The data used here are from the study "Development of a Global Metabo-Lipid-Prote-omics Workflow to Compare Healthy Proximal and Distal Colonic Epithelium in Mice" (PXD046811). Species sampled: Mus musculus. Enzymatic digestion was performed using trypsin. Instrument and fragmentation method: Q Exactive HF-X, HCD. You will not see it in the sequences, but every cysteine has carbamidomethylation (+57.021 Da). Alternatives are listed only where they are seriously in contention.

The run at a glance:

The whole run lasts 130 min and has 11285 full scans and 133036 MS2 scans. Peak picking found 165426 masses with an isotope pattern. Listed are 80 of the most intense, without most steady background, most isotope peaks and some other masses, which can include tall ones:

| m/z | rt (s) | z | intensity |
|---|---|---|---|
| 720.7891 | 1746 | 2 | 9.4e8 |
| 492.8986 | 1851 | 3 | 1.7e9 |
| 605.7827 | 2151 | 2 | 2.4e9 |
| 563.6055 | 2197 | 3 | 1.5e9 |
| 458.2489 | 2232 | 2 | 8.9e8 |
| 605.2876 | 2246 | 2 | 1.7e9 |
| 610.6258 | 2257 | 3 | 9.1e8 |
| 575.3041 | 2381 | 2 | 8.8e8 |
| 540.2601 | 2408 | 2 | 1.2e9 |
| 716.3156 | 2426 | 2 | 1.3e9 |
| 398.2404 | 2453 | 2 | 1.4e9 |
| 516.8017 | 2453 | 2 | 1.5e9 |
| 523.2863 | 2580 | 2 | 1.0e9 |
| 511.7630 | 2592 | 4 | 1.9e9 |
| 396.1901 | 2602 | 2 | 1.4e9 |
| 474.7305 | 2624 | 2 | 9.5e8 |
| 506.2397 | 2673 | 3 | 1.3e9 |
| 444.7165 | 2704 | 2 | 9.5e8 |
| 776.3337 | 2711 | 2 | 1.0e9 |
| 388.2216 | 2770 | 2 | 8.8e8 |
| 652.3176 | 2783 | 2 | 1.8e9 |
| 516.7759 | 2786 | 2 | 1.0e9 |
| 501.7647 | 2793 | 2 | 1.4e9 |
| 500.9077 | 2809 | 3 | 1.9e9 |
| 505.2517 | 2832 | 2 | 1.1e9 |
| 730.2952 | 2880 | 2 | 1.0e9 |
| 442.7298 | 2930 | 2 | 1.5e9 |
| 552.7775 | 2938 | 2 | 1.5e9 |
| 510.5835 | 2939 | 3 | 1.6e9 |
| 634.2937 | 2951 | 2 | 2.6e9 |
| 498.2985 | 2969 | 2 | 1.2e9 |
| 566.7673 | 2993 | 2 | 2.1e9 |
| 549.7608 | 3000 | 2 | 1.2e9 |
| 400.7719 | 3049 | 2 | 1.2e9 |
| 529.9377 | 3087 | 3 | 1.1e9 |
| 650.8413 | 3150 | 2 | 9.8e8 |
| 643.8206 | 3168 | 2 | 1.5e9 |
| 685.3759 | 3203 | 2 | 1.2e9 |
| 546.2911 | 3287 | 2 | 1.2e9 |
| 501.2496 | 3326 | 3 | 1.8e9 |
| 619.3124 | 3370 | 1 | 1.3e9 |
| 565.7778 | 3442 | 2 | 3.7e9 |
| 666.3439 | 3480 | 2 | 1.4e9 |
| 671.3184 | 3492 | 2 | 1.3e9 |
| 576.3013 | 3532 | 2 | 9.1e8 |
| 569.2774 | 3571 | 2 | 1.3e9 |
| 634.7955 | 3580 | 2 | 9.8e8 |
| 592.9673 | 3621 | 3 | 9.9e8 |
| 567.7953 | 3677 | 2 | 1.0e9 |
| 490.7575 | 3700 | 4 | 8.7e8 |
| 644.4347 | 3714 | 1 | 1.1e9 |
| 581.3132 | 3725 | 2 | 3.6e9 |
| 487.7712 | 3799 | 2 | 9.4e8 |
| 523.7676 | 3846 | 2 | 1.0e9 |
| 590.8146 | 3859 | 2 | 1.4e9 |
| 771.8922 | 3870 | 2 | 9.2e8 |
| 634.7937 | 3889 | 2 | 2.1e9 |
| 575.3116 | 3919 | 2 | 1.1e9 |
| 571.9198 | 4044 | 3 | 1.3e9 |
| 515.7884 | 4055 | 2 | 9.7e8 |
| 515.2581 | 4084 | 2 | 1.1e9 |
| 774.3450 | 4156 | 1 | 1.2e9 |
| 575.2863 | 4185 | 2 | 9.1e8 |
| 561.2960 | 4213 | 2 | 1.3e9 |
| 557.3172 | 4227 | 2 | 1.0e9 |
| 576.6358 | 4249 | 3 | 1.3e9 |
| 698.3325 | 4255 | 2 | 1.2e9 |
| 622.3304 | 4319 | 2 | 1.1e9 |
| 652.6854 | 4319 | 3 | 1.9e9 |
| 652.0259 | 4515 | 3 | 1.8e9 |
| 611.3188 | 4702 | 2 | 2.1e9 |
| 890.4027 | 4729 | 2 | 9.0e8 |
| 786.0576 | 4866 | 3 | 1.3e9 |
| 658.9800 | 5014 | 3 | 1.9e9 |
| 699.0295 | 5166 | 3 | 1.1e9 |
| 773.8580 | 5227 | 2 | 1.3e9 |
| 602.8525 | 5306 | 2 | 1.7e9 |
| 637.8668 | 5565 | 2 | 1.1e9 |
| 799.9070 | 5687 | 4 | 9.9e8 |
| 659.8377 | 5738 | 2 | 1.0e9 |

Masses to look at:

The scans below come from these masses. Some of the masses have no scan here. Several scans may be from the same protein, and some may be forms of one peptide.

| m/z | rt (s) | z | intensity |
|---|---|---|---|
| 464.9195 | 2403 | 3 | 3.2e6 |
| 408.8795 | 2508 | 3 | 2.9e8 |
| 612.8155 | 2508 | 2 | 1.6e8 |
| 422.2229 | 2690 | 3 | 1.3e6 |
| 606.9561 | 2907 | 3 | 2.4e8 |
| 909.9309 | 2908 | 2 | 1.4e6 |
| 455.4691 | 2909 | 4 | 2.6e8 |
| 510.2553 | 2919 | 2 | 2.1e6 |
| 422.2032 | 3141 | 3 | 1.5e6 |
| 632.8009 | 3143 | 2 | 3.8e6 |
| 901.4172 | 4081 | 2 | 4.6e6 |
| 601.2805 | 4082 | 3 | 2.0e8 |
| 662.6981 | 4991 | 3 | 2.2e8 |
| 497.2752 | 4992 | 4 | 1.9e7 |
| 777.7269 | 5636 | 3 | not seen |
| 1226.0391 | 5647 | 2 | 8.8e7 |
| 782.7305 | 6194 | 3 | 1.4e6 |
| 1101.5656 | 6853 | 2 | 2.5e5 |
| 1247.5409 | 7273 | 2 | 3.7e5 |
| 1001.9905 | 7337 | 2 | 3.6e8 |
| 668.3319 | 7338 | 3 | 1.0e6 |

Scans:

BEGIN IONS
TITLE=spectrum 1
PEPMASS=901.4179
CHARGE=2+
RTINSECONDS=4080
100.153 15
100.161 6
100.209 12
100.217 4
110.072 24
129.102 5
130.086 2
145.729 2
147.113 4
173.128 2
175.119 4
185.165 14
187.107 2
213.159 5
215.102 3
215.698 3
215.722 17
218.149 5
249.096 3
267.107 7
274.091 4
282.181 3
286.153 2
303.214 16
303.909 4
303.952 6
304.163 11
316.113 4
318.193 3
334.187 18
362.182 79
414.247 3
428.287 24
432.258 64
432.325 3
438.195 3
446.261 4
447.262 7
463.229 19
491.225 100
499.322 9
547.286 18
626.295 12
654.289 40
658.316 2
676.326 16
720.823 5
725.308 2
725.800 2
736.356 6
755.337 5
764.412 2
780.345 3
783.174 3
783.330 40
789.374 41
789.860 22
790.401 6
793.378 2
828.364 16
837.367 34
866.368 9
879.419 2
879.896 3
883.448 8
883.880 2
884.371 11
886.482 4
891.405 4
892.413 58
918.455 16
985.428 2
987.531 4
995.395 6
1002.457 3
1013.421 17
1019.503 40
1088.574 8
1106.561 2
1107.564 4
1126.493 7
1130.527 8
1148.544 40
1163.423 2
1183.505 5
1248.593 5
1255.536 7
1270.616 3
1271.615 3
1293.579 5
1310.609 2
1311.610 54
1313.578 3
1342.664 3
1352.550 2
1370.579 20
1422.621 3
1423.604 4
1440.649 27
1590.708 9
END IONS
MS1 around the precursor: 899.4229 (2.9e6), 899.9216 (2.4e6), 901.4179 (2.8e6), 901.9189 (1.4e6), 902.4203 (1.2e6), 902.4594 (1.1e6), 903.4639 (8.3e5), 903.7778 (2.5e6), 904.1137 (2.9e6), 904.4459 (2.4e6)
Fragment ions: 147.113 [y1 +K]; 303.214 [y2 +R]; 432.258 [y3 +E]; 547.286 [y4 +D]; 676.326 [y5 +E]; 918.455 [y7 +EL]; 1019.503 [y8 +T]; 1148.544 [y9 +E]; 1311.610 [y10 +Y]; 1440.649 [y11 +E]; 720.823 [y11++]; 362.182 [b3 +[Gln->pyro-Glu]-QLH]; 491.225 [b4 +E]; 654.289 [b5 +Y]; 783.330 [b6 +E]; 884.371 [b7 +T]; 1013.421 [b8 +E]; 1126.493 [b9 +L]; 1255.536 [b10 +E]; 1370.579 [b11 +D]; 828.364 [b13++ +ER]; 129.102 [y1-H2O]; 130.086 [y1-NH3]; 414.247 [y3-H2O]; 658.316 [y5-H2O]; 1130.527 [y9-H2O]; 780.345 [y12-H2O++]; 866.368 [b7-H2O]; 1352.550 [b11-H2O]; 334.187 [a3]; 463.229 [a4]; 626.295 [a5]; 755.337 [a6]; 985.428 [a8]; 892.413 [precursor-H2O++]; 249.096 [internal HE-H2O]; 267.107 [internal HE]; 286.153 [internal ER]; 110.072 [imm. H]
Best hit: [Gln->pyro-Glu]-QLHEYETELEDERK
Reliability: confident
Next best: none close
Source protein: Myosin-11 (Myh11, O08638)

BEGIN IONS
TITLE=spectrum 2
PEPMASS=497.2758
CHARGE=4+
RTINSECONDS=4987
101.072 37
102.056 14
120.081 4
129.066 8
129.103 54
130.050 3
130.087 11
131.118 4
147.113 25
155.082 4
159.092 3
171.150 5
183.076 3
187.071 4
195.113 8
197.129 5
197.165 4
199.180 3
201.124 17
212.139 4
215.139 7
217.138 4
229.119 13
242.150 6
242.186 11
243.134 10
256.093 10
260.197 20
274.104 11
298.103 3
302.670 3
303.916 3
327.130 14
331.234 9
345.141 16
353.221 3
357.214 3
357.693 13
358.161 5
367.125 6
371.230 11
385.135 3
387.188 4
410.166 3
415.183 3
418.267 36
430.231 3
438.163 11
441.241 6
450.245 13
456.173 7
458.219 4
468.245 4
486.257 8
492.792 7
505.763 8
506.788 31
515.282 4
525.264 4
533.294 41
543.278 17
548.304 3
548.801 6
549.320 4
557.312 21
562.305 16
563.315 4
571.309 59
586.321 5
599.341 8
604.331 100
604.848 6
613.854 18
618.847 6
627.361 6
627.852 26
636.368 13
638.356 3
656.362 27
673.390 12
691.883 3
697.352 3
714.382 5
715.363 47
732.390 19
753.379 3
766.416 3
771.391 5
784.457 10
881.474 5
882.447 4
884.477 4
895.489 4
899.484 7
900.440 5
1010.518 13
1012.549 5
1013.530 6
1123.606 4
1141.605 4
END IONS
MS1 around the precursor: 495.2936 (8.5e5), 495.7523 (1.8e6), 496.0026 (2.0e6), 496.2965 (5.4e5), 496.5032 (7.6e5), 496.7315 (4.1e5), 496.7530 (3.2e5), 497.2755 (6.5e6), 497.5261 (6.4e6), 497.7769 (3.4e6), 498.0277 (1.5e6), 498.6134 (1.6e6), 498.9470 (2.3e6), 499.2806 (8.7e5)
Fragment ions: 147.113 [y1 +K]; 260.197 [y2 +I]; 331.234 [y3 +A]; 418.267 [y4 +S]; 533.294 [y5 +D]; 604.331 [y6 +A]; 302.670 [y6++]; 732.390 [y7 +Q]; 242.186 [b2 +KL]; 371.230 [b3 +E]; 543.278 [b5 +GD]; 656.362 [b6 +L]; 784.457 [b7 +K]; 899.484 [b8 +D]; 450.245 [b8++]; 506.788 [b9++ +L]; 1141.605 [b10 +E]; 571.309 [b10++]; 627.852 [b11++ +L]; 691.883 [b12++ +Q]; 129.103 [y1-H2O]; 130.087 [y1-NH3]; 201.124 [y4-NH3++]; 515.282 [y5-H2O]; 586.321 [y6-H2O]; 714.382 [y7-H2O]; 715.363 [y7-NH3]; 357.693 [y7-H2O++]; 353.221 [b3-H2O]; 525.264 [b5-H2O]; 638.356 [b6-H2O]; 881.474 [b8-H2O]; 441.241 [b8-H2O++]; 1123.606 [b10-H2O]; 562.305 [b10-H2O++]; 618.847 [b11-H2O++]; 187.071 [internal EG]; 215.139 [internal LE-CO]; 229.119 [internal DL]; 242.150 [internal LQ]; 243.134 [internal LE]; 256.093 [internal ADS-H2O]; 274.104 [internal ADS]; 345.141 [internal ADSA]; 357.214 [internal DLK]; 358.161 [internal DLE]; 387.188 [internal DSAI]; 415.183 [internal LEGD]; 486.257 [internal KDLE]; 101.072 [imm. Q]; 102.056 [imm. E]
Best hit: KLEGDLKDLELQADSAIK
Reliability: confident
Next best: none close
Source protein: Myosin-11 (Myh11, O08638)

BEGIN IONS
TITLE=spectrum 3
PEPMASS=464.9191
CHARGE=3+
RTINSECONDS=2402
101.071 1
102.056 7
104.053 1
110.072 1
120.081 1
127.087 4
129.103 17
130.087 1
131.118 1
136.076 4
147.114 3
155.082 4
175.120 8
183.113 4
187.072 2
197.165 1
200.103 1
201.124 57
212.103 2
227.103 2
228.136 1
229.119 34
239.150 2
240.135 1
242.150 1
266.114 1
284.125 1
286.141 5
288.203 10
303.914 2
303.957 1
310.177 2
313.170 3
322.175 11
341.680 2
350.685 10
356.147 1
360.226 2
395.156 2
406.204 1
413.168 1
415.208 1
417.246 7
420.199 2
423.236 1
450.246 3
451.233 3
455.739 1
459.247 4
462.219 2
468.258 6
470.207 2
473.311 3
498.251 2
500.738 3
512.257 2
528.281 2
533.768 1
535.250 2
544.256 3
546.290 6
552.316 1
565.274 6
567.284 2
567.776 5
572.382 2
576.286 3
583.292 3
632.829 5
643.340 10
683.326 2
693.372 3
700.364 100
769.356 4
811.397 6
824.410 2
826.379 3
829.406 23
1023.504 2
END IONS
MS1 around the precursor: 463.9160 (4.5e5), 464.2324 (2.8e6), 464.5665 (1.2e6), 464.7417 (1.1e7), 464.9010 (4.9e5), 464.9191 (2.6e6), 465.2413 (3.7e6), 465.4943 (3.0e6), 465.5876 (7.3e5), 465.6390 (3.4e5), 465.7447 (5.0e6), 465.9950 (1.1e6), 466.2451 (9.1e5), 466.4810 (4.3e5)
Fragment ions: 175.120 [y1 +R]; 450.246 [y3 +FQ]; 565.274 [y4 +D]; 693.372 [y5 +K]; 824.410 [y6 +M]; 1023.504 [y8 +AQ]; 512.257 [y8++]; 576.286 [y9++ +Q]; 632.829 [y10++ +L]; 567.284 [y9-H2O++]; 567.776 [y9-NH3++]; 552.316 [b5-NH3]; 459.247 [precursor-NH3+++]; 101.071 [imm. Q]; 104.053 [imm. M]; 120.081 [imm. F]
Best hit: KLQAQMKDFQR
Reliability: fairly confident
Next best: none close
Source protein: Myosin-11 (Myh11, O08638)
Probable second peptide in the scan: VEGPEEIR [z=2] - 229.119 [b2]; 286.141 [b3]; 288.203 [y2]; 417.246 [y3]; 546.290 [y4]; 643.340 [y5]; 700.364 [y6]; 829.406 [y7]

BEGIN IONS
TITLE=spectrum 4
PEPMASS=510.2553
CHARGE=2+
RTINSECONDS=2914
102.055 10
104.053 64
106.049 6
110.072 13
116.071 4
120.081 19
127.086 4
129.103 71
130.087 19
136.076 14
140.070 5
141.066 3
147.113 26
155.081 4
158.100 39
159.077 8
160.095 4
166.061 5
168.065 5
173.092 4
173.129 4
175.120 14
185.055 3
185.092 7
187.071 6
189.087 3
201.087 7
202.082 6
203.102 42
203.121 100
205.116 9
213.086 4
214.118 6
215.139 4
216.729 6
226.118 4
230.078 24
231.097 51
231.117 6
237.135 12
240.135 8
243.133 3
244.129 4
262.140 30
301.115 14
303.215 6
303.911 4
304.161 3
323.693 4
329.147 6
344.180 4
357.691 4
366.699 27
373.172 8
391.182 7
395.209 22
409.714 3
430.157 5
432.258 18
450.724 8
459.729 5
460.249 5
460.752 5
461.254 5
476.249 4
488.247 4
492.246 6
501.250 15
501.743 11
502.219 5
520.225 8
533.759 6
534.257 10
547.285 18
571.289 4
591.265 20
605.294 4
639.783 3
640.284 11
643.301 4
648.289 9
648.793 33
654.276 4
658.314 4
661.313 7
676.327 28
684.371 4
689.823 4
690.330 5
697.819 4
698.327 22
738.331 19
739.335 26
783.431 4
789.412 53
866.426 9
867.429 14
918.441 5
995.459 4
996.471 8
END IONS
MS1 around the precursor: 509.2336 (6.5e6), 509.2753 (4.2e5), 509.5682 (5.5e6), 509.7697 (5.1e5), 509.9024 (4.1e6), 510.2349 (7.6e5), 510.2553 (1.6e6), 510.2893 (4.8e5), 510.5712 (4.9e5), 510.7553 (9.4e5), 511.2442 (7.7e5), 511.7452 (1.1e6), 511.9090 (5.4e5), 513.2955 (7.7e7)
Against scan 1, this peptide measures about 782.33 Da lighter. Shared peaks include that scan's y1, y2, y3, y4 and y5. Shifted by that mass: that scan's b8 to 231.097 (b2 here).
Fragment ions: 147.113 [y1 +K]; 303.215 [y2 +R]; 432.258 [y3 +E]; 547.285 [y4 +D]; 676.327 [y5 +E]; 789.412 [y6 +L]; 395.209 [y6++]; 459.729 [y7++ +E]; 231.097 [b2 +TE]; 344.180 [b3 +L]; 129.103 [y1-H2O]; 130.087 [y1-NH3]; 658.314 [y5-H2O]; 450.724 [y7-H2O++]; 213.086 [b2-H2O]; 203.102 [a2]; 501.250 [precursor-H2O++]; 501.743 [precursor-NH3++]; 102.055 [imm. E]
Best hit: TELEDERK
Reliability: confident
Next best: none close
Source protein: Myosin-11 (Myh11, O08638)

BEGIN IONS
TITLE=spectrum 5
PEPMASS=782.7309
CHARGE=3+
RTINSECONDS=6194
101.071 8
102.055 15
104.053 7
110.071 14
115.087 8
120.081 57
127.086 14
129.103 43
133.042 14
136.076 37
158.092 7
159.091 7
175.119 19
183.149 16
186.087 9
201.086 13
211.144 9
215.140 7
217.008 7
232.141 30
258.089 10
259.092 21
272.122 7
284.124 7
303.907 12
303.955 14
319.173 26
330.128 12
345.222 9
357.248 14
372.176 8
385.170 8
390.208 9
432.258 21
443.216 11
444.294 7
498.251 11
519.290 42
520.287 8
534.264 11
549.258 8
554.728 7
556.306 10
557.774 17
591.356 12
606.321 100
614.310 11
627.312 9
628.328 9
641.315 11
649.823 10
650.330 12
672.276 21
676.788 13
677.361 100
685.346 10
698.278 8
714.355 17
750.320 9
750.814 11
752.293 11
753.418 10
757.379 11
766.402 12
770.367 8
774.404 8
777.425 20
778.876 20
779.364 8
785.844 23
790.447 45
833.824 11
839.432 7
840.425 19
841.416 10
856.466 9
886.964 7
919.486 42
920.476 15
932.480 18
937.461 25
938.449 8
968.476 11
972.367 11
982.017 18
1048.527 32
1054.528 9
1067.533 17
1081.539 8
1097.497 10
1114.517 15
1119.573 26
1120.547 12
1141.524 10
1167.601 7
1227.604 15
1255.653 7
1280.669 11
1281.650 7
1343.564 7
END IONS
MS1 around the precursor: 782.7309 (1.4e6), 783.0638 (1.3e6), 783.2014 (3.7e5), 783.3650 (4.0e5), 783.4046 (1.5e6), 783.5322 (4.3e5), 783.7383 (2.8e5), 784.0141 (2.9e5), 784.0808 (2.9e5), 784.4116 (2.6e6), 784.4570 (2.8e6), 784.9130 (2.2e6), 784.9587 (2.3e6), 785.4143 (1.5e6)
Fragment ions: 175.119 [y1 +R]; 232.141 [y2 +G]; 319.173 [y3 +S]; 432.258 [y4 +L]; 519.290 [y5 +S]; 606.321 [y6 +S]; 677.361 [y7 +A]; 790.447 [y8 +L]; 919.486 [y9 +E]; 1048.527 [y10 +E]; 1119.573 [y11 +A]; 556.306 [b5]; 685.346 [b6 +E]; 557.774 [b9++ +K[Carbamyl]EE]; 614.310 [b10++ +L]; 714.355 [b12++ +AE]; 778.876 [b13++ +E]; 158.092 [y1-NH3]; 839.432 [b7-NH3]; 968.476 [b8-NH3]; 549.258 [b9-NH3++]; 641.315 [b11-NH3++]; 770.367 [b13-NH3++]; 201.086 [internal AE]; 259.092 [internal EE]; 330.128 [internal AEE]; 372.176 [internal EEL]; 443.216 [internal EELA]; 101.071 [imm. Q]; 102.055 [imm. E]
Best hit: KQADLEK[Carbamyl]EELAEELASSLSGR
Reliability: fairly confident
Next best: none close
Source protein: Myosin-11 (Myh11, O08638)

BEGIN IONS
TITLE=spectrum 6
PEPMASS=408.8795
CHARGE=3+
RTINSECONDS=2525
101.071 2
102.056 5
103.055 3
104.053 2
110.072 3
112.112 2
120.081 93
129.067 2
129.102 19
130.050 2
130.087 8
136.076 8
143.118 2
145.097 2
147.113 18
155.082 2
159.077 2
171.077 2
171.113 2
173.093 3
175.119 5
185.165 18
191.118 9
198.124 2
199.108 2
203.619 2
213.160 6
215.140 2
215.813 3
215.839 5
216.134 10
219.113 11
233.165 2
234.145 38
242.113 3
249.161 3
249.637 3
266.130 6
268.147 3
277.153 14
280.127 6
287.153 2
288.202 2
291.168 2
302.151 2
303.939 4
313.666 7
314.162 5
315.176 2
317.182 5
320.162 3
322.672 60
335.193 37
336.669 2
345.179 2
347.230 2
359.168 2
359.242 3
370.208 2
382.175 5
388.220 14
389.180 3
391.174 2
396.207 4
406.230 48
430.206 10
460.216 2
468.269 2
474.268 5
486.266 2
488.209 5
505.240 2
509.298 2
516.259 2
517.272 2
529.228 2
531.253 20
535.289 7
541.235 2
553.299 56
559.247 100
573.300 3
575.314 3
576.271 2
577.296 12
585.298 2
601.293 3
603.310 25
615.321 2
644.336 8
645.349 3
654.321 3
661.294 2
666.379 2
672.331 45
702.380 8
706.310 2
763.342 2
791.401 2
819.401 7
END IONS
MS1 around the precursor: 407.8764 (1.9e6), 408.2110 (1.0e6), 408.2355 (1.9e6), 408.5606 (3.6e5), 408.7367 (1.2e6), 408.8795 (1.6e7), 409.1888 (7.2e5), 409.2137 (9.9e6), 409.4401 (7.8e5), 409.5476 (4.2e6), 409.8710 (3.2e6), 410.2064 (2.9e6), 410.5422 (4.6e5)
Fragment ions: 147.113 [y1 +K]; 234.145 [y2 +S]; 335.193 [y3 +T]; 406.230 [y4 +A]; 203.619 [y4++]; 553.299 [y5 +F]; 277.153 [y5++]; 666.379 [y6 +I]; 577.296 [y10++]; 159.077 [b2 +AS]; 315.176 [b3 +R]; 430.206 [b4 +D]; 559.247 [b5 +E]; 280.127 [b5++]; 672.331 [b6 +I]; 336.669 [b6++]; 819.401 [b7 +F]; 129.102 [y1-H2O]; 130.087 [y1-NH3]; 216.134 [y2-H2O]; 317.182 [y3-H2O]; 388.220 [y4-H2O]; 535.289 [y5-H2O]; 268.147 [y5-H2O++]; 541.235 [b5-H2O]; 654.321 [b6-H2O]; 531.253 [b10-NH3++]; 644.336 [a6]; 791.401 [a7]; 145.097 [internal AT-CO]; 155.082 [internal AT-H2O]; 173.093 [internal AT]; 191.118 [internal FA-CO]; 219.113 [internal FA]; 302.151 [internal FAT-H2O]; 320.162 [internal FAT]; 359.168 [internal SRD]; 488.209 [internal SRDE]; 102.056 [imm. E]; 120.081 [imm. F]
Best hit: ASRDEIFATSK
Reliability: confident
Next best: none close
Source protein: Myosin-11 (Myh11, O08638)

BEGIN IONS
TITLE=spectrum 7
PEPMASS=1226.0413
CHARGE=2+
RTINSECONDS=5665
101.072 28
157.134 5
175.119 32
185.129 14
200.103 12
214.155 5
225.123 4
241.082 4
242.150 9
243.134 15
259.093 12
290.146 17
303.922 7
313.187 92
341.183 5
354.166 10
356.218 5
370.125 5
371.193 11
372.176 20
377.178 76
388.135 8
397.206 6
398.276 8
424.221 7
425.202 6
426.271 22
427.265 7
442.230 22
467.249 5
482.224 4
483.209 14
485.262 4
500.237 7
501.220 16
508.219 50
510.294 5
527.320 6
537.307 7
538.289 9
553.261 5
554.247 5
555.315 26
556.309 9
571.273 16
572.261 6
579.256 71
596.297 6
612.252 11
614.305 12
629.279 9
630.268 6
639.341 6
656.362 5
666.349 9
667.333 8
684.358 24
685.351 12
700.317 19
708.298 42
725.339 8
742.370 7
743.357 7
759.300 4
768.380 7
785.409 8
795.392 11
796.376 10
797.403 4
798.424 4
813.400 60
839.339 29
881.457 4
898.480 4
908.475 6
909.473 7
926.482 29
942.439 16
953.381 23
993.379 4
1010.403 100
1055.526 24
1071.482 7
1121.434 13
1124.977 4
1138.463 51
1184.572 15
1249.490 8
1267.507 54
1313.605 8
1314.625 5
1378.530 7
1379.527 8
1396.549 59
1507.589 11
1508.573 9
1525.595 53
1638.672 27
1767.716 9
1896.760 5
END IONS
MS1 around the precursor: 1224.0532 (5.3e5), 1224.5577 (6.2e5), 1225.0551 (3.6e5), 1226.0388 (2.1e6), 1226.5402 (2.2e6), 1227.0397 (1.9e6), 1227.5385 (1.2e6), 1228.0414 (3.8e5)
Fragment ions: 175.119 [y1 +R]; 290.146 [y2 +D]; 377.178 [y3 +S]; 508.219 [y4 +M]; 579.256 [y5 +A]; 708.298 [y6 +E]; 839.339 [y7 +M]; 953.381 [y8 +N]; 1010.403 [y9 +G]; 1138.463 [y10 +Q]; 1267.507 [y11 +E]; 1396.549 [y12 +E]; 1525.595 [y13 +E]; 1638.672 [y14 +L]; 1767.716 [y15 +E]; 1896.760 [y16 +E]; 185.129 [b2 +IA]; 313.187 [b3 +Q]; 426.271 [b4 +L]; 555.315 [b5 +E]; 684.358 [b6 +E]; 813.400 [b7 +E]; 926.482 [b8 +L]; 1055.526 [b9 +E]; 1184.572 [b10 +E]; 1313.605 [b11 +E]; 993.379 [y9-NH3]; 1121.434 [y10-NH3]; 1249.490 [y11-H2O]; 1378.530 [y12-H2O]; 1379.527 [y12-NH3]; 1507.589 [y13-H2O]; 1508.573 [y13-NH3]; 1124.977 [y19-H2O++]; 537.307 [b5-H2O]; 538.289 [b5-NH3]; 666.349 [b6-H2O]; 667.333 [b6-NH3]; 795.392 [b7-H2O]; 796.376 [b7-NH3]; 908.475 [b8-H2O]; 157.134 [a2]; 398.276 [a4]; 527.320 [a5]; 656.362 [a6]; 785.409 [a7]; 200.103 [internal AQ]; 214.155 [internal QL-CO]; 225.123 [internal LE-H2O]; 241.082 [internal EE-H2O]; 242.150 [internal QL]; 243.134 [internal LE]; 259.093 [internal EE]; 354.166 [internal LEE-H2O]; 370.125 [internal EEE-H2O]; 371.193 [internal QLE]; 372.176 [internal LEE]; 388.135 [internal EEE]; 442.230 [internal AQLE]; 500.237 [internal QLEE]; 501.220 [internal LEEE]; 101.072 [imm. Q]
Best hit: IAQLEEELEEEQGNMEAMSDR
Reliability: confident
Next best: none close
Source protein: Myosin-11 (Myh11, O08638)

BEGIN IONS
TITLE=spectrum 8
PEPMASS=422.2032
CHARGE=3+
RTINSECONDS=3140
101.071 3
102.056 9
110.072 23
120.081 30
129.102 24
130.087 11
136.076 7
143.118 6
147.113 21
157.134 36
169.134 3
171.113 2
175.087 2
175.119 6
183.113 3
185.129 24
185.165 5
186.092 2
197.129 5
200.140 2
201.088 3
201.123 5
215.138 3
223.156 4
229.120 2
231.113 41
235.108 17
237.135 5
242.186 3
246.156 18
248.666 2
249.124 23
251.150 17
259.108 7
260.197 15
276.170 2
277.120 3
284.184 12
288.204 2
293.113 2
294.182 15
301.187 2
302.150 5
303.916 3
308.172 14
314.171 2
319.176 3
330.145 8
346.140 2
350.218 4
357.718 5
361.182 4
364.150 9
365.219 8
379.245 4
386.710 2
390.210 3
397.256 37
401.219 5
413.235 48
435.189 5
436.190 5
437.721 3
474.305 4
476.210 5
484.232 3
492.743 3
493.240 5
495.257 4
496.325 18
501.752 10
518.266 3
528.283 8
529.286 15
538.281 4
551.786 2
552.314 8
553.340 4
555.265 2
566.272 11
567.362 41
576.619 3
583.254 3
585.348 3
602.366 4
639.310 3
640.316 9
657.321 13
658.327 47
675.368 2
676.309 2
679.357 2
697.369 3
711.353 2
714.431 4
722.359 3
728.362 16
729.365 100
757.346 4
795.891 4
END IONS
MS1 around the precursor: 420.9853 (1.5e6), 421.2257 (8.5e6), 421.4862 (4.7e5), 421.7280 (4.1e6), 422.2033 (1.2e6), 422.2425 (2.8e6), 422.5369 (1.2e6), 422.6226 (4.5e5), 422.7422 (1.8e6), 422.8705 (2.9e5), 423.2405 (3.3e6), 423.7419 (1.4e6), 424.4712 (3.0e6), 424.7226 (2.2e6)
Fragment ions: 175.119 [y1 +R]; 246.156 [y2 +A]; 361.182 [y3 +D]; 476.210 [y4 +D]; 437.721 [y7++ +REL]; 501.752 [y8++ +Q]; 676.309 [b5]; 492.743 [y8-H2O++]; 493.240 [y8-NH3++]; 330.145 [b5-NH3++]; 235.108 [a2]; 101.071 [imm. Q]; 102.056 [imm. E]; 120.081 [imm. F]
Best hit: DFQRELDDAR
Reliability: fairly confident
Next best: none close
Source protein: Myosin-11 (Myh11, O08638)
Probable second peptide in the scan: IAEYAFK [z=2] - 147.113 [y1]; 185.129 [b2]; 294.182 [y2]; 314.171 [b3]; 365.219 [y3]; 528.283 [y4]; 657.321 [y5]; 728.362 [y6]

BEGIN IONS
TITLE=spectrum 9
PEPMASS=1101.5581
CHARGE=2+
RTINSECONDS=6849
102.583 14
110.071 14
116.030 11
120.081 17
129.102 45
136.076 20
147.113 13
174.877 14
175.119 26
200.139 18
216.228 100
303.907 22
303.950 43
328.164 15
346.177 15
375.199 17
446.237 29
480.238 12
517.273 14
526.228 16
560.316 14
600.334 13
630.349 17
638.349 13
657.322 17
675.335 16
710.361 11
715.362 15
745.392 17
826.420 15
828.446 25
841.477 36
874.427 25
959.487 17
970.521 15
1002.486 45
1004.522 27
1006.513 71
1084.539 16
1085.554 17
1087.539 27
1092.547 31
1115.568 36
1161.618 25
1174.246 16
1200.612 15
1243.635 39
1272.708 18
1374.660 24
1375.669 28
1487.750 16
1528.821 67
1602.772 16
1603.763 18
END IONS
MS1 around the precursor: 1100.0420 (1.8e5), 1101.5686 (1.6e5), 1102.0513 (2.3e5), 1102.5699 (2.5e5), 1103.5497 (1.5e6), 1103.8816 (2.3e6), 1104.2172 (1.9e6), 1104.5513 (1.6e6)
Fragment ions: 175.119 [y1 +R]; 375.199 [y3 +AE]; 446.237 [y4 +A]; 517.273 [y5 +A]; 745.392 [y7 +DL]; 874.427 [y8 +E]; 1002.486 [y9 +Q]; 1115.568 [y10 +L]; 1243.635 [y11 +Q]; 1374.660 [y12 +M]; 1487.750 [y13 +L]; 1602.772 [y14 +D]; 200.139 [b2 +AK]; 600.334 [b6]; 715.362 [b7 +D]; 828.446 [b8 +L]; 959.487 [b9 +M]; 1087.539 [b10 +Q]; 1092.547 [precursor-H2O++]; 1375.669 [y12 isotope]; 1603.763 [y14 isotope]
Best hit: AKSLEADLMQLQEDLAAAER
Reliability: confident
Next best: none close
Source protein: Myosin-11 (Myh11, O08638)

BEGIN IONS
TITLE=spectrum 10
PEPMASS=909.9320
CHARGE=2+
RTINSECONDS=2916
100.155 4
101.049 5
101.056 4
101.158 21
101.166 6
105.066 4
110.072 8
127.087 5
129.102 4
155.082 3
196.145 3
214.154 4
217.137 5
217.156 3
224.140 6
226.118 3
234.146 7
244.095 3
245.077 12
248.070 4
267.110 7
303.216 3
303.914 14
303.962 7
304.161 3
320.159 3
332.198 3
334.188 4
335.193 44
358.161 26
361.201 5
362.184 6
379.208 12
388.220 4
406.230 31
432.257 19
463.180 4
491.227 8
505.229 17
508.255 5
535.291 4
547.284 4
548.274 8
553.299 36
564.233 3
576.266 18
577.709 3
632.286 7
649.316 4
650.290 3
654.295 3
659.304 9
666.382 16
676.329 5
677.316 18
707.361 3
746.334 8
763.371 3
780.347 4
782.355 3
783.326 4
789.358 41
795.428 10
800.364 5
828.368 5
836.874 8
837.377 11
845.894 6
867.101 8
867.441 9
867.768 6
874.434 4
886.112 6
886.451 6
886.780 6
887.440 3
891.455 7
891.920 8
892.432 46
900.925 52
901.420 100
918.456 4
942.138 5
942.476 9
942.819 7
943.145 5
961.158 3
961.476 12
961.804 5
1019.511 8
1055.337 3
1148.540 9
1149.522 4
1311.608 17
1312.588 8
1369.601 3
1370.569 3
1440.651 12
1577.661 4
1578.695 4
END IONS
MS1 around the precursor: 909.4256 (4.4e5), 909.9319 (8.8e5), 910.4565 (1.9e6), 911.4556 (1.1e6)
Compared with scan 1, the neutral mass is about 17.03 Da heavier. Recurring here: scan 1's y3, y4, y5, y7, y8, y9, y10 and y11. Moved by the same mass, divided by the ion's charge: scan 1's b3 to 379.208, b4 to 508.255, b6 to 800.364, b7 to 901.420, b13++ to 836.874.
Fragment ions: 303.216 [y2 +RK]; 432.257 [y3 +E]; 547.284 [y4 +D]; 676.329 [y5 +E]; 918.456 [y7 +EL]; 1019.511 [y8 +T]; 1148.540 [y9 +E]; 1311.608 [y10 +Y]; 1440.651 [y11 +E]; 789.358 [y12++ +H]; 845.894 [y13++ +L]; 379.208 [b3 +QLH]; 508.255 [b4 +E]; 800.364 [b6 +YE]; 901.420 [b7 +T]; 836.874 [b13++]; 129.102 [y1-H2O]; 659.304 [y5-NH3]; 780.347 [y12-H2O++]; 837.377 [y13-NH3++]; 224.140 [b2-H2O]; 361.201 [b3-H2O]; 362.184 [b3-NH3]; 491.227 [b4-NH3]; 654.295 [b5-NH3]; 782.355 [b6-H2O]; 783.326 [b6-NH3]; 1369.601 [b11-H2O]; 1370.569 [b11-NH3]; 828.368 [b13-NH3++]; 214.154 [a2]; 900.925 [precursor-H2O++]; 245.077 [internal ED]; 267.110 [internal HE]; 358.161 [internal LED]; 110.072 [imm. H]
Best hit: QLHEYETELEDERK
Reliability: confident
Next best: none close
Source protein: Myosin-11 (Myh11, O08638)

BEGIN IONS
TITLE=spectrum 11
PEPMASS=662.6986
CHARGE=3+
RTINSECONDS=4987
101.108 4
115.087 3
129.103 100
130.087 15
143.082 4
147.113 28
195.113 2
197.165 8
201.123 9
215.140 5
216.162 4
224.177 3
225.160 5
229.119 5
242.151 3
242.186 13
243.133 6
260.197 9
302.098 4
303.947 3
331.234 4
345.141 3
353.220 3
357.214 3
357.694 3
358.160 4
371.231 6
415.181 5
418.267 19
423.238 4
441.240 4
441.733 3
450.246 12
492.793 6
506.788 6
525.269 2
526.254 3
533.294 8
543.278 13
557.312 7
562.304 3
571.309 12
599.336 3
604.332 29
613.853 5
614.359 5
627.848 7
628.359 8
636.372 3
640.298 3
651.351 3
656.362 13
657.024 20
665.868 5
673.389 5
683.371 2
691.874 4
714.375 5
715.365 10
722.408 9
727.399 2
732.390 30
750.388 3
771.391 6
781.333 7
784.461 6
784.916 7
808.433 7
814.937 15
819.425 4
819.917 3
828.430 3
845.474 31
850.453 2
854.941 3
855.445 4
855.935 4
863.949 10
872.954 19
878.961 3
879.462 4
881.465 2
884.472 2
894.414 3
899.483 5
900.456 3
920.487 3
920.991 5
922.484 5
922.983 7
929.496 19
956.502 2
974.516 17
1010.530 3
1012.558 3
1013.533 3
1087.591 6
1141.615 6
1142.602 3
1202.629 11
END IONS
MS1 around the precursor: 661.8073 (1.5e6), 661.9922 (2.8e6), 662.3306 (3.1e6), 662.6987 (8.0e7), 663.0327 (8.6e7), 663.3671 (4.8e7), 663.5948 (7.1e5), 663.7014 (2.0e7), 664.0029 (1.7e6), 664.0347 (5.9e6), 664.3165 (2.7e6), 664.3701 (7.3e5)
Same neutral mass as scan 2, at another charge and at about the same time. Recurring here: that scan's b12++, y1, y2, y3, y4, y5, y6 and y7.
Fragment ions: 147.113 [y1 +K]; 260.197 [y2 +I]; 331.234 [y3 +A]; 418.267 [y4 +S]; 533.294 [y5 +D]; 604.332 [y6 +A]; 732.390 [y7 +Q]; 845.474 [y8 +L]; 423.238 [y8++]; 974.516 [y9 +E]; 1202.629 [y11 +DL]; 665.868 [y12++ +K]; 722.408 [y13++ +L]; 808.433 [y15++ +GD]; 872.954 [y16++ +E]; 929.496 [y17++ +L]; 242.186 [b2 +KL]; 371.231 [b3 +E]; 543.278 [b5 +GD]; 656.362 [b6 +L]; 784.461 [b7 +K]; 899.483 [b8 +D]; 450.246 [b8++]; 506.788 [b9++ +L]; 1141.615 [b10 +E]; 571.309 [b10++]; 627.848 [b11++ +L]; 691.874 [b12++ +Q]; 727.399 [b13++ +A]; 784.916 [b14++ +D]; 828.430 [b15++ +S]; 863.949 [b16++ +A]; 920.487 [b17++ +I]; 129.103 [y1-H2O]; 130.087 [y1-NH3]; 201.123 [y4-NH3++]; 714.375 [y7-H2O]; 715.365 [y7-NH3]; 357.694 [y7-H2O++]; 956.502 [y9-H2O]; 920.991 [y17-NH3++]; 224.177 [b2-H2O]; 225.160 [b2-NH3]; 353.220 [b3-H2O]; 525.269 [b5-H2O]; 526.254 [b5-NH3]; 441.240 [b8-H2O++]; 441.733 [b8-NH3++]; 562.304 [b10-H2O++]; 683.371 [b12-NH3++]; 819.425 [b15-H2O++]; 819.917 [b15-NH3++]; 854.941 [b16-H2O++]; 101.108 [a1]; 657.024 [precursor-NH3+++]; 215.140 [internal LE-CO]; 229.119 [internal DL]; 242.151 [internal LQ]; 243.133 [internal LE]; 302.098 [internal EGD]; 345.141 [internal ADSA]; 357.214 [internal DLK]; 358.160 [internal DLE]; 415.181 [internal LEGD]; 855.445 [b16-H2O++ isotope]
Best hit: KLEGDLKDLELQADSAIK
Reliability: confident
Next best: none close
Source protein: Myosin-11 (Myh11, O08638)

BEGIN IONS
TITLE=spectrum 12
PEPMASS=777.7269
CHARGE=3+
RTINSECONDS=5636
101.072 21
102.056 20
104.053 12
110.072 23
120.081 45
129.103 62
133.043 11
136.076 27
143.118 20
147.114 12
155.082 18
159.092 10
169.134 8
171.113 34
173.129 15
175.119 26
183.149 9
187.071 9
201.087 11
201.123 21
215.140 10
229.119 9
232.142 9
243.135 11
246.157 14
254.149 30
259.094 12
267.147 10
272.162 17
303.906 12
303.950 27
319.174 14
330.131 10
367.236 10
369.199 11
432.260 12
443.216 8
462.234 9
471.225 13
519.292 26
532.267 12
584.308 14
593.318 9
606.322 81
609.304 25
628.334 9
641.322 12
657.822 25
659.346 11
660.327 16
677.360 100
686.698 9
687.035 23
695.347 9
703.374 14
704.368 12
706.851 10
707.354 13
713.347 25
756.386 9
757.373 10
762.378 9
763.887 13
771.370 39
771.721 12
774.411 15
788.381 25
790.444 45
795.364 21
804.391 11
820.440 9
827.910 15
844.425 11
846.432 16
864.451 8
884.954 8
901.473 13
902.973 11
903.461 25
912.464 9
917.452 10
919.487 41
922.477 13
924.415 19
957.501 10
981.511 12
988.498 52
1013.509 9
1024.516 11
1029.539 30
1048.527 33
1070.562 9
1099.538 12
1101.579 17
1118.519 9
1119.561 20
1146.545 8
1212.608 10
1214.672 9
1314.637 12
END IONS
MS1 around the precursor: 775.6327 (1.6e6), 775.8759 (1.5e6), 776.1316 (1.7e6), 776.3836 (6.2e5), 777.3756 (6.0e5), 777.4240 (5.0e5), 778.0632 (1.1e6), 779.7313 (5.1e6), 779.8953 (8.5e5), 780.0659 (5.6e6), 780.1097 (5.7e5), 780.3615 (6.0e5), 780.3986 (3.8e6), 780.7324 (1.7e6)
Fragment ions: 175.119 [y1 +R]; 232.142 [y2 +G]; 319.174 [y3 +S]; 432.260 [y4 +L]; 519.292 [y5 +S]; 606.322 [y6 +S]; 677.360 [y7 +A]; 790.444 [y8 +L]; 919.487 [y9 +E]; 1048.527 [y10 +E]; 1119.561 [y11 +A]; 988.498 [y18++]; 471.225 [b4]; 584.308 [b5 +L]; 713.347 [b6 +E]; 1099.538 [b9 +KEE]; 1212.608 [b10 +L]; 706.851 [b12++ +AE]; 771.370 [b13++ +E]; 827.910 [b14++ +L]; 659.346 [y7-H2O]; 660.327 [y7-NH3]; 901.473 [y9-H2O]; 922.477 [y17-NH3++]; 267.147 [b2-H2O]; 695.347 [b6-H2O]; 762.378 [b13-H2O++]; 129.103 [a1]; 771.721 [precursor-H2O+++]; 173.129 [internal SL-CO]; 187.071 [internal AD]; 201.087 [internal AE]; 201.123 [internal SL]; 215.140 [internal LE-CO]; 229.119 [internal DL]; 243.135 [internal LE]; 254.149 [internal LAS-H2O]; 259.094 [internal EE]; 272.162 [internal LAS]; 330.131 [internal AEE]; 443.216 [internal EELA]; 101.072 [imm. Q]; 102.056 [imm. E]; 707.354 [b12++ isotope]
Best hit: [Formyl]-KQADLEKEELAEELASSLSGR
Reliability: doubtful
Next best: none close
Source protein: Myosin-11 (Myh11, O08638), if the peptide is right

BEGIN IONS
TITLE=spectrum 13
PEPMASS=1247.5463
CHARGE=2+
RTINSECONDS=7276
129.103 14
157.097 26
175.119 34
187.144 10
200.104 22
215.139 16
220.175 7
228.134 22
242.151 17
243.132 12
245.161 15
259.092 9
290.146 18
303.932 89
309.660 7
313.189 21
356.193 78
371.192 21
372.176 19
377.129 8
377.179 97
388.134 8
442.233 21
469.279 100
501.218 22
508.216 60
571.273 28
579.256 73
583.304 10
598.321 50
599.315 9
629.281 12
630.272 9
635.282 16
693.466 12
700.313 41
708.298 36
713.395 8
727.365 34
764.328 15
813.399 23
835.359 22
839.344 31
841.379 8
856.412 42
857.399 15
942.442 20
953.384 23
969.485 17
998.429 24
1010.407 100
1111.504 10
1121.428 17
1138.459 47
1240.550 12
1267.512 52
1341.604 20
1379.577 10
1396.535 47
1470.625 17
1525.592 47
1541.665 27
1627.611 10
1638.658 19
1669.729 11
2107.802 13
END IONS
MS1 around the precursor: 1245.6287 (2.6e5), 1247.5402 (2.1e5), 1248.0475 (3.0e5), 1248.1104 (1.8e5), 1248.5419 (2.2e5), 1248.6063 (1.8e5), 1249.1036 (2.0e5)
Relative to scan 7, this peptide measures about 43.01 Da heavier. Shared peaks include that scan's y7, y8, y9, y10, y11, y12, y13 and y14. Shifted by that mass: that scan's b2 to 228.134, b3 to 356.193, b4 to 469.279, b5 to 598.321, b6 to 727.365.
Fragment ions: 175.119 [y1 +R]; 290.146 [y2 +D]; 377.179 [y3 +S]; 508.216 [y4 +M]; 579.256 [y5 +A]; 708.298 [y6 +E]; 839.344 [y7 +M]; 953.384 [y8 +N]; 1010.407 [y9 +G]; 1138.459 [y10 +Q]; 1267.512 [y11 +E]; 1396.535 [y12 +E]; 1525.592 [y13 +E]; 1638.658 [y14 +L]; 157.097 [b1 +[Carbamyl]-I]; 228.134 [b2 +A]; 356.193 [b3 +Q]; 469.279 [b4 +L]; 598.321 [b5 +E]; 727.365 [b6 +E]; 856.412 [b7 +E]; 969.485 [b8 +L]; 1121.428 [y10-NH3]; 129.103 [a1]; 200.104 [internal AQ]; 215.139 [internal LE-CO]; 242.151 [internal QL]; 243.132 [internal LE]; 259.092 [internal EE]; 313.189 [internal AQL]; 371.192 [internal QLE]; 372.176 [internal LEE]; 388.134 [internal EEE]; 442.233 [internal AQLE]; 501.218 [internal LEEE]
Best hit: [Carbamyl]-IAQLEEELEEEQGNMEAMSDR
Reliability: fairly confident
Next best: none close
Source protein: Myosin-11 (Myh11, O08638)

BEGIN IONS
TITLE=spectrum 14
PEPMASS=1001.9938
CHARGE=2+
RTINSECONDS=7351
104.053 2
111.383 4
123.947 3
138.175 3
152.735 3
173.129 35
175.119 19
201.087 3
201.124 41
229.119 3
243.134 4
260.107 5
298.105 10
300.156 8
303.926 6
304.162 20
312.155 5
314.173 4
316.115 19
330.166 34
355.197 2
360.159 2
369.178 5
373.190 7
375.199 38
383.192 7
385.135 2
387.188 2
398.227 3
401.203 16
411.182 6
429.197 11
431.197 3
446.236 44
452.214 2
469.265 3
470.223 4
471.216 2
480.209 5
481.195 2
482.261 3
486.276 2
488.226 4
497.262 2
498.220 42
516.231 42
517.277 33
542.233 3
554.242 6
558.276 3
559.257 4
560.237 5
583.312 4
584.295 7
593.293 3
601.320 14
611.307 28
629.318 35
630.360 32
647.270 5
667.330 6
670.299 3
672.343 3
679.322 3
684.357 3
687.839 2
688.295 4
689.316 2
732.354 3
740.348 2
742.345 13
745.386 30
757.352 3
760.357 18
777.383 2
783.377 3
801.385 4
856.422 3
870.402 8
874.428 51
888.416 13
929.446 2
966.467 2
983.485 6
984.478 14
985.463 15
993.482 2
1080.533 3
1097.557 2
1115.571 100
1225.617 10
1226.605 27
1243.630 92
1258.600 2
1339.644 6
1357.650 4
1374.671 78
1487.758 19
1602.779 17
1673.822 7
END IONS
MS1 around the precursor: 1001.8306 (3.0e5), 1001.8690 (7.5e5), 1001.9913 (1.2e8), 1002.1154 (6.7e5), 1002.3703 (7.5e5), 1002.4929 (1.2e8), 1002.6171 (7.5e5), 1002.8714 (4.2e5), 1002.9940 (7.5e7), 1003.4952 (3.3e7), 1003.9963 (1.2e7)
Compared with scan 9, the neutral mass is about 199.13 Da lighter. The peaks in common include that scan's y5, y7, y8, y10, y11, y12, y13 and y14. Shifted by that mass: scan 9's b6 to 401.203 (b4 here), b7 to 516.231 (b5 here), b8 to 629.318 (b6 here), b9 to 760.357 (b7 here), b10 to 888.416 (b8 here).
Fragment ions: 175.119 [y1 +R]; 304.162 [y2 +E]; 375.199 [y3 +A]; 446.236 [y4 +A]; 517.277 [y5 +A]; 630.360 [y6 +L]; 745.386 [y7 +D]; 874.428 [y8 +E]; 1115.571 [y10 +LQ]; 1243.630 [y11 +Q]; 1374.671 [y12 +M]; 687.839 [y12++]; 1487.758 [y13 +L]; 1602.779 [y14 +D]; 1673.822 [y15 +A]; 201.124 [b2 +SL]; 330.166 [b3 +E]; 401.203 [b4 +A]; 516.231 [b5 +D]; 629.318 [b6 +L]; 760.357 [b7 +M]; 888.416 [b8 +Q]; 1258.600 [b11 +LQE]; 856.422 [y8-H2O]; 985.463 [y9-NH3]; 1097.557 [y10-H2O]; 1225.617 [y11-H2O]; 1226.605 [y11-NH3]; 1357.650 [y12-NH3]; 679.322 [y12-NH3++]; 312.155 [b3-H2O]; 383.192 [b4-H2O]; 498.220 [b5-H2O]; 611.307 [b6-H2O]; 742.345 [b7-H2O]; 870.402 [b8-H2O]; 983.485 [b9-H2O]; 984.478 [b9-NH3]; 173.129 [a2]; 601.320 [a6]; 993.482 [precursor-NH3++]; 201.087 [internal EA]; 229.119 [internal DL]; 243.134 [internal LE]; 260.107 [internal MQ]; 298.105 [internal EAD-H2O]; 300.156 [internal ADL]; 314.173 [internal LEA]; 316.115 [internal EAD]; 360.159 [internal DLM]; 373.190 [internal LMQ]; 429.197 [internal LEAD]; 431.197 [internal ADLM]; 486.276 [internal LMQL]; 104.053 [imm. M]
Best hit: SLEADLMQLQEDLAAAER
Reliability: confident
Next best: none close
Source protein: Myosin-11 (Myh11, O08638)

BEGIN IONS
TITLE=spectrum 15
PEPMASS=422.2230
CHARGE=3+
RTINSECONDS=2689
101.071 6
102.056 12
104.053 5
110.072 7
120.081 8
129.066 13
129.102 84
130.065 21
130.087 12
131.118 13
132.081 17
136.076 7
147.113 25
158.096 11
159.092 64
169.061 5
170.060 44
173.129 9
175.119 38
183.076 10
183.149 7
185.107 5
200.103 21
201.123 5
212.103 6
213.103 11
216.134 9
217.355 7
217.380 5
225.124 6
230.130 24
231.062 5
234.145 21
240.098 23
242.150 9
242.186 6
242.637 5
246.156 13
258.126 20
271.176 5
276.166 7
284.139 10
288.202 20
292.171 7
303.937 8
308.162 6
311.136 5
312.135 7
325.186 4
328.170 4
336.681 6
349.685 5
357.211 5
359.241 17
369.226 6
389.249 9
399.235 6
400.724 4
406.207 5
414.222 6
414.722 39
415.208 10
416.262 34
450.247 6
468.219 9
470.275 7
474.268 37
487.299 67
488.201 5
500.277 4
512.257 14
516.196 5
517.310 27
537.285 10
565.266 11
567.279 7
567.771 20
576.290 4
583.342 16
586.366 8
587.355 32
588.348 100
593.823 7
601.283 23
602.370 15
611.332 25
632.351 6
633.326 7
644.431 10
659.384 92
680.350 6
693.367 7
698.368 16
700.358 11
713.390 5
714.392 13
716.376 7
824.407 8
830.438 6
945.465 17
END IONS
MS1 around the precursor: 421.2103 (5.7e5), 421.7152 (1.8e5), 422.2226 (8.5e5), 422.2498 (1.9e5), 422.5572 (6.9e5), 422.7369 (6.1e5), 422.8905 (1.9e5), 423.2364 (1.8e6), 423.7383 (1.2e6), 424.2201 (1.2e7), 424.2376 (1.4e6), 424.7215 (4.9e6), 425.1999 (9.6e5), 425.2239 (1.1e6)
Relative to scan 3, this peptide measures about 128.09 Da lighter. The peaks in common include scan 3's y1, y3, y4, y5, y6, y8++ and y9++.
Fragment ions: 175.119 [y1 +R]; 450.247 [y3 +FQ]; 565.266 [y4 +D]; 693.367 [y5 +K]; 824.407 [y6 +M]; 512.257 [y8++ +AQ]; 576.290 [y9++ +Q]; 242.150 [b2 +LQ]; 468.219 [y7-NH3++]; 567.279 [y9-H2O++]; 567.771 [y9-NH3++]; 225.124 [b2-NH3]; 945.465 [b8-NH3]; 101.071 [imm. Q]; 104.053 [imm. M]; 120.081 [imm. F]
Best hit: LQAQMKDFQR
Reliability: fairly confident
Next best: none close
Source protein: Myosin-11 (Myh11, O08638)

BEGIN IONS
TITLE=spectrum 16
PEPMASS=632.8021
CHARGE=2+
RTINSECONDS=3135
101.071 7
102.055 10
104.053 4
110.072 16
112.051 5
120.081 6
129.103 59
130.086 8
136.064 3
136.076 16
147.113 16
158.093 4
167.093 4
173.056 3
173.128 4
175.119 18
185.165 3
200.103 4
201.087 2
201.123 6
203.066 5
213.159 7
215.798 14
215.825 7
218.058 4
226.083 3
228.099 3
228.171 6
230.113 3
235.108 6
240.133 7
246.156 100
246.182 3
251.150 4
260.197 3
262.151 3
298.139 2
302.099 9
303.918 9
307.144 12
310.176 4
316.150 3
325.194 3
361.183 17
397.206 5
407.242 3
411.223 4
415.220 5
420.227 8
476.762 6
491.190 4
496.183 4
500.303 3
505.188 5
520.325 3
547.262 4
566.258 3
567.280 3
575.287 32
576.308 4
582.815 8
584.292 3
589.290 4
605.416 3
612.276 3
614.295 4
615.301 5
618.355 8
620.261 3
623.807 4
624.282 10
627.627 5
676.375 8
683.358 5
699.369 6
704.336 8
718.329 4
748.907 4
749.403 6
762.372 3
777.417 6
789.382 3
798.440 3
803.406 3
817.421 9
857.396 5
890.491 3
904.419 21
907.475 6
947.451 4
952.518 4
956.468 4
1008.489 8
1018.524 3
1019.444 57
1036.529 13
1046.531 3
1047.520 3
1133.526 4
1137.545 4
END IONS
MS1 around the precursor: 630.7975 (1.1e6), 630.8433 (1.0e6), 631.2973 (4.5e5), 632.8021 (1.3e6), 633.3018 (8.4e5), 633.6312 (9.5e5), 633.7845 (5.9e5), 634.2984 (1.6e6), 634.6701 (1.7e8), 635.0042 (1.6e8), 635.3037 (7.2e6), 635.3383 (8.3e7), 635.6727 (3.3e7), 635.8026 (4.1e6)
The same neutral mass as scan 8, in a different charge state and at about the same time. Recurring here: scan 8's y1, y2 and y3.
Fragment ions: 175.119 [y1 +R]; 246.156 [y2 +A]; 361.183 [y3 +D]; 589.290 [y5 +LD]; 718.329 [y6 +E]; 575.287 [y9++ +FQR]; 547.262 [b4]; 789.382 [b6 +EL]; 904.419 [b7 +D]; 1019.444 [b8 +D]; 158.093 [y1-NH3]; 235.108 [a2]; 624.282 [precursor-NH3++]; 302.099 [internal DDA]; 101.071 [imm. Q]; 102.055 [imm. E]; 120.081 [imm. F]
Best hit: DFQRELDDAR
Reliability: confident
Next best: none close
Source protein: Myosin-11 (Myh11, O08638)

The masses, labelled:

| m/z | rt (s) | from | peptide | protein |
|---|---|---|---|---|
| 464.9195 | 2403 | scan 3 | KLQAQMKDFQR | Myh11 |
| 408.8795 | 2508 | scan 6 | ASRDEIFATSK | Myh11 |
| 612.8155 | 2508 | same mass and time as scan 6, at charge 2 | ASRDEIFATSK | Myh11 |
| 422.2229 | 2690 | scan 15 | LQAQMKDFQR | Myh11 |
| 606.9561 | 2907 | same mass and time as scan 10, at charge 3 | QLHEYETELEDERK | Myh11 |
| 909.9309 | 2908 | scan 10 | QLHEYETELEDERK | Myh11 |
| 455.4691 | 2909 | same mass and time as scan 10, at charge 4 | QLHEYETELEDERK | Myh11 |
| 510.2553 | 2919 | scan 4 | TELEDERK | Myh11 |
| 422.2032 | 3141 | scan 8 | DFQRELDDAR | Myh11 |
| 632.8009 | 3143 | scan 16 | DFQRELDDAR | Myh11 |
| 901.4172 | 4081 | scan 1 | [Gln->pyro-Glu]-QLHEYETELEDERK | Myh11 |
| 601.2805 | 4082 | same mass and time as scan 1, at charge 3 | [Gln->pyro-Glu]-QLHEYETELEDERK | Myh11 |
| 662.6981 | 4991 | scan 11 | KLEGDLKDLELQADSAIK | Myh11 |
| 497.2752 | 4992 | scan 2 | KLEGDLKDLELQADSAIK | Myh11 |
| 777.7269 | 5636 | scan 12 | [Formyl]-KQADLEKEELAEELASSLSGR (only a guess) | Myh11, if the peptide is right |
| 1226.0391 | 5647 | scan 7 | IAQLEEELEEEQGNMEAMSDR | Myh11 |
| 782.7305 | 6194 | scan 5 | KQADLEK[Carbamyl]EELAEELASSLSGR | Myh11 |
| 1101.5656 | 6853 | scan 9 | AKSLEADLMQLQEDLAAAER | Myh11 |
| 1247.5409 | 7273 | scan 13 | [Carbamyl]-IAQLEEELEEEQGNMEAMSDR | Myh11 |
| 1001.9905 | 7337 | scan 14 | SLEADLMQLQEDLAAAER | Myh11 |
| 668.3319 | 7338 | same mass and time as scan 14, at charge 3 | SLEADLMQLQEDLAAAER | Myh11 |

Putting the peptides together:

- Scans 1, 2, 3, 4, 5, 6, 7, 8, 9, 10, 11, 13, 14, 15 and 16: 11 peptides of Myosin-11 (Myh11, O08638). These scans cover residues 1597-1610, 1621-1638, 1649-1676, 1682-1701, 1704-1724 and 1738-1758 of its 1972 residues. Scan 12 may belong here too.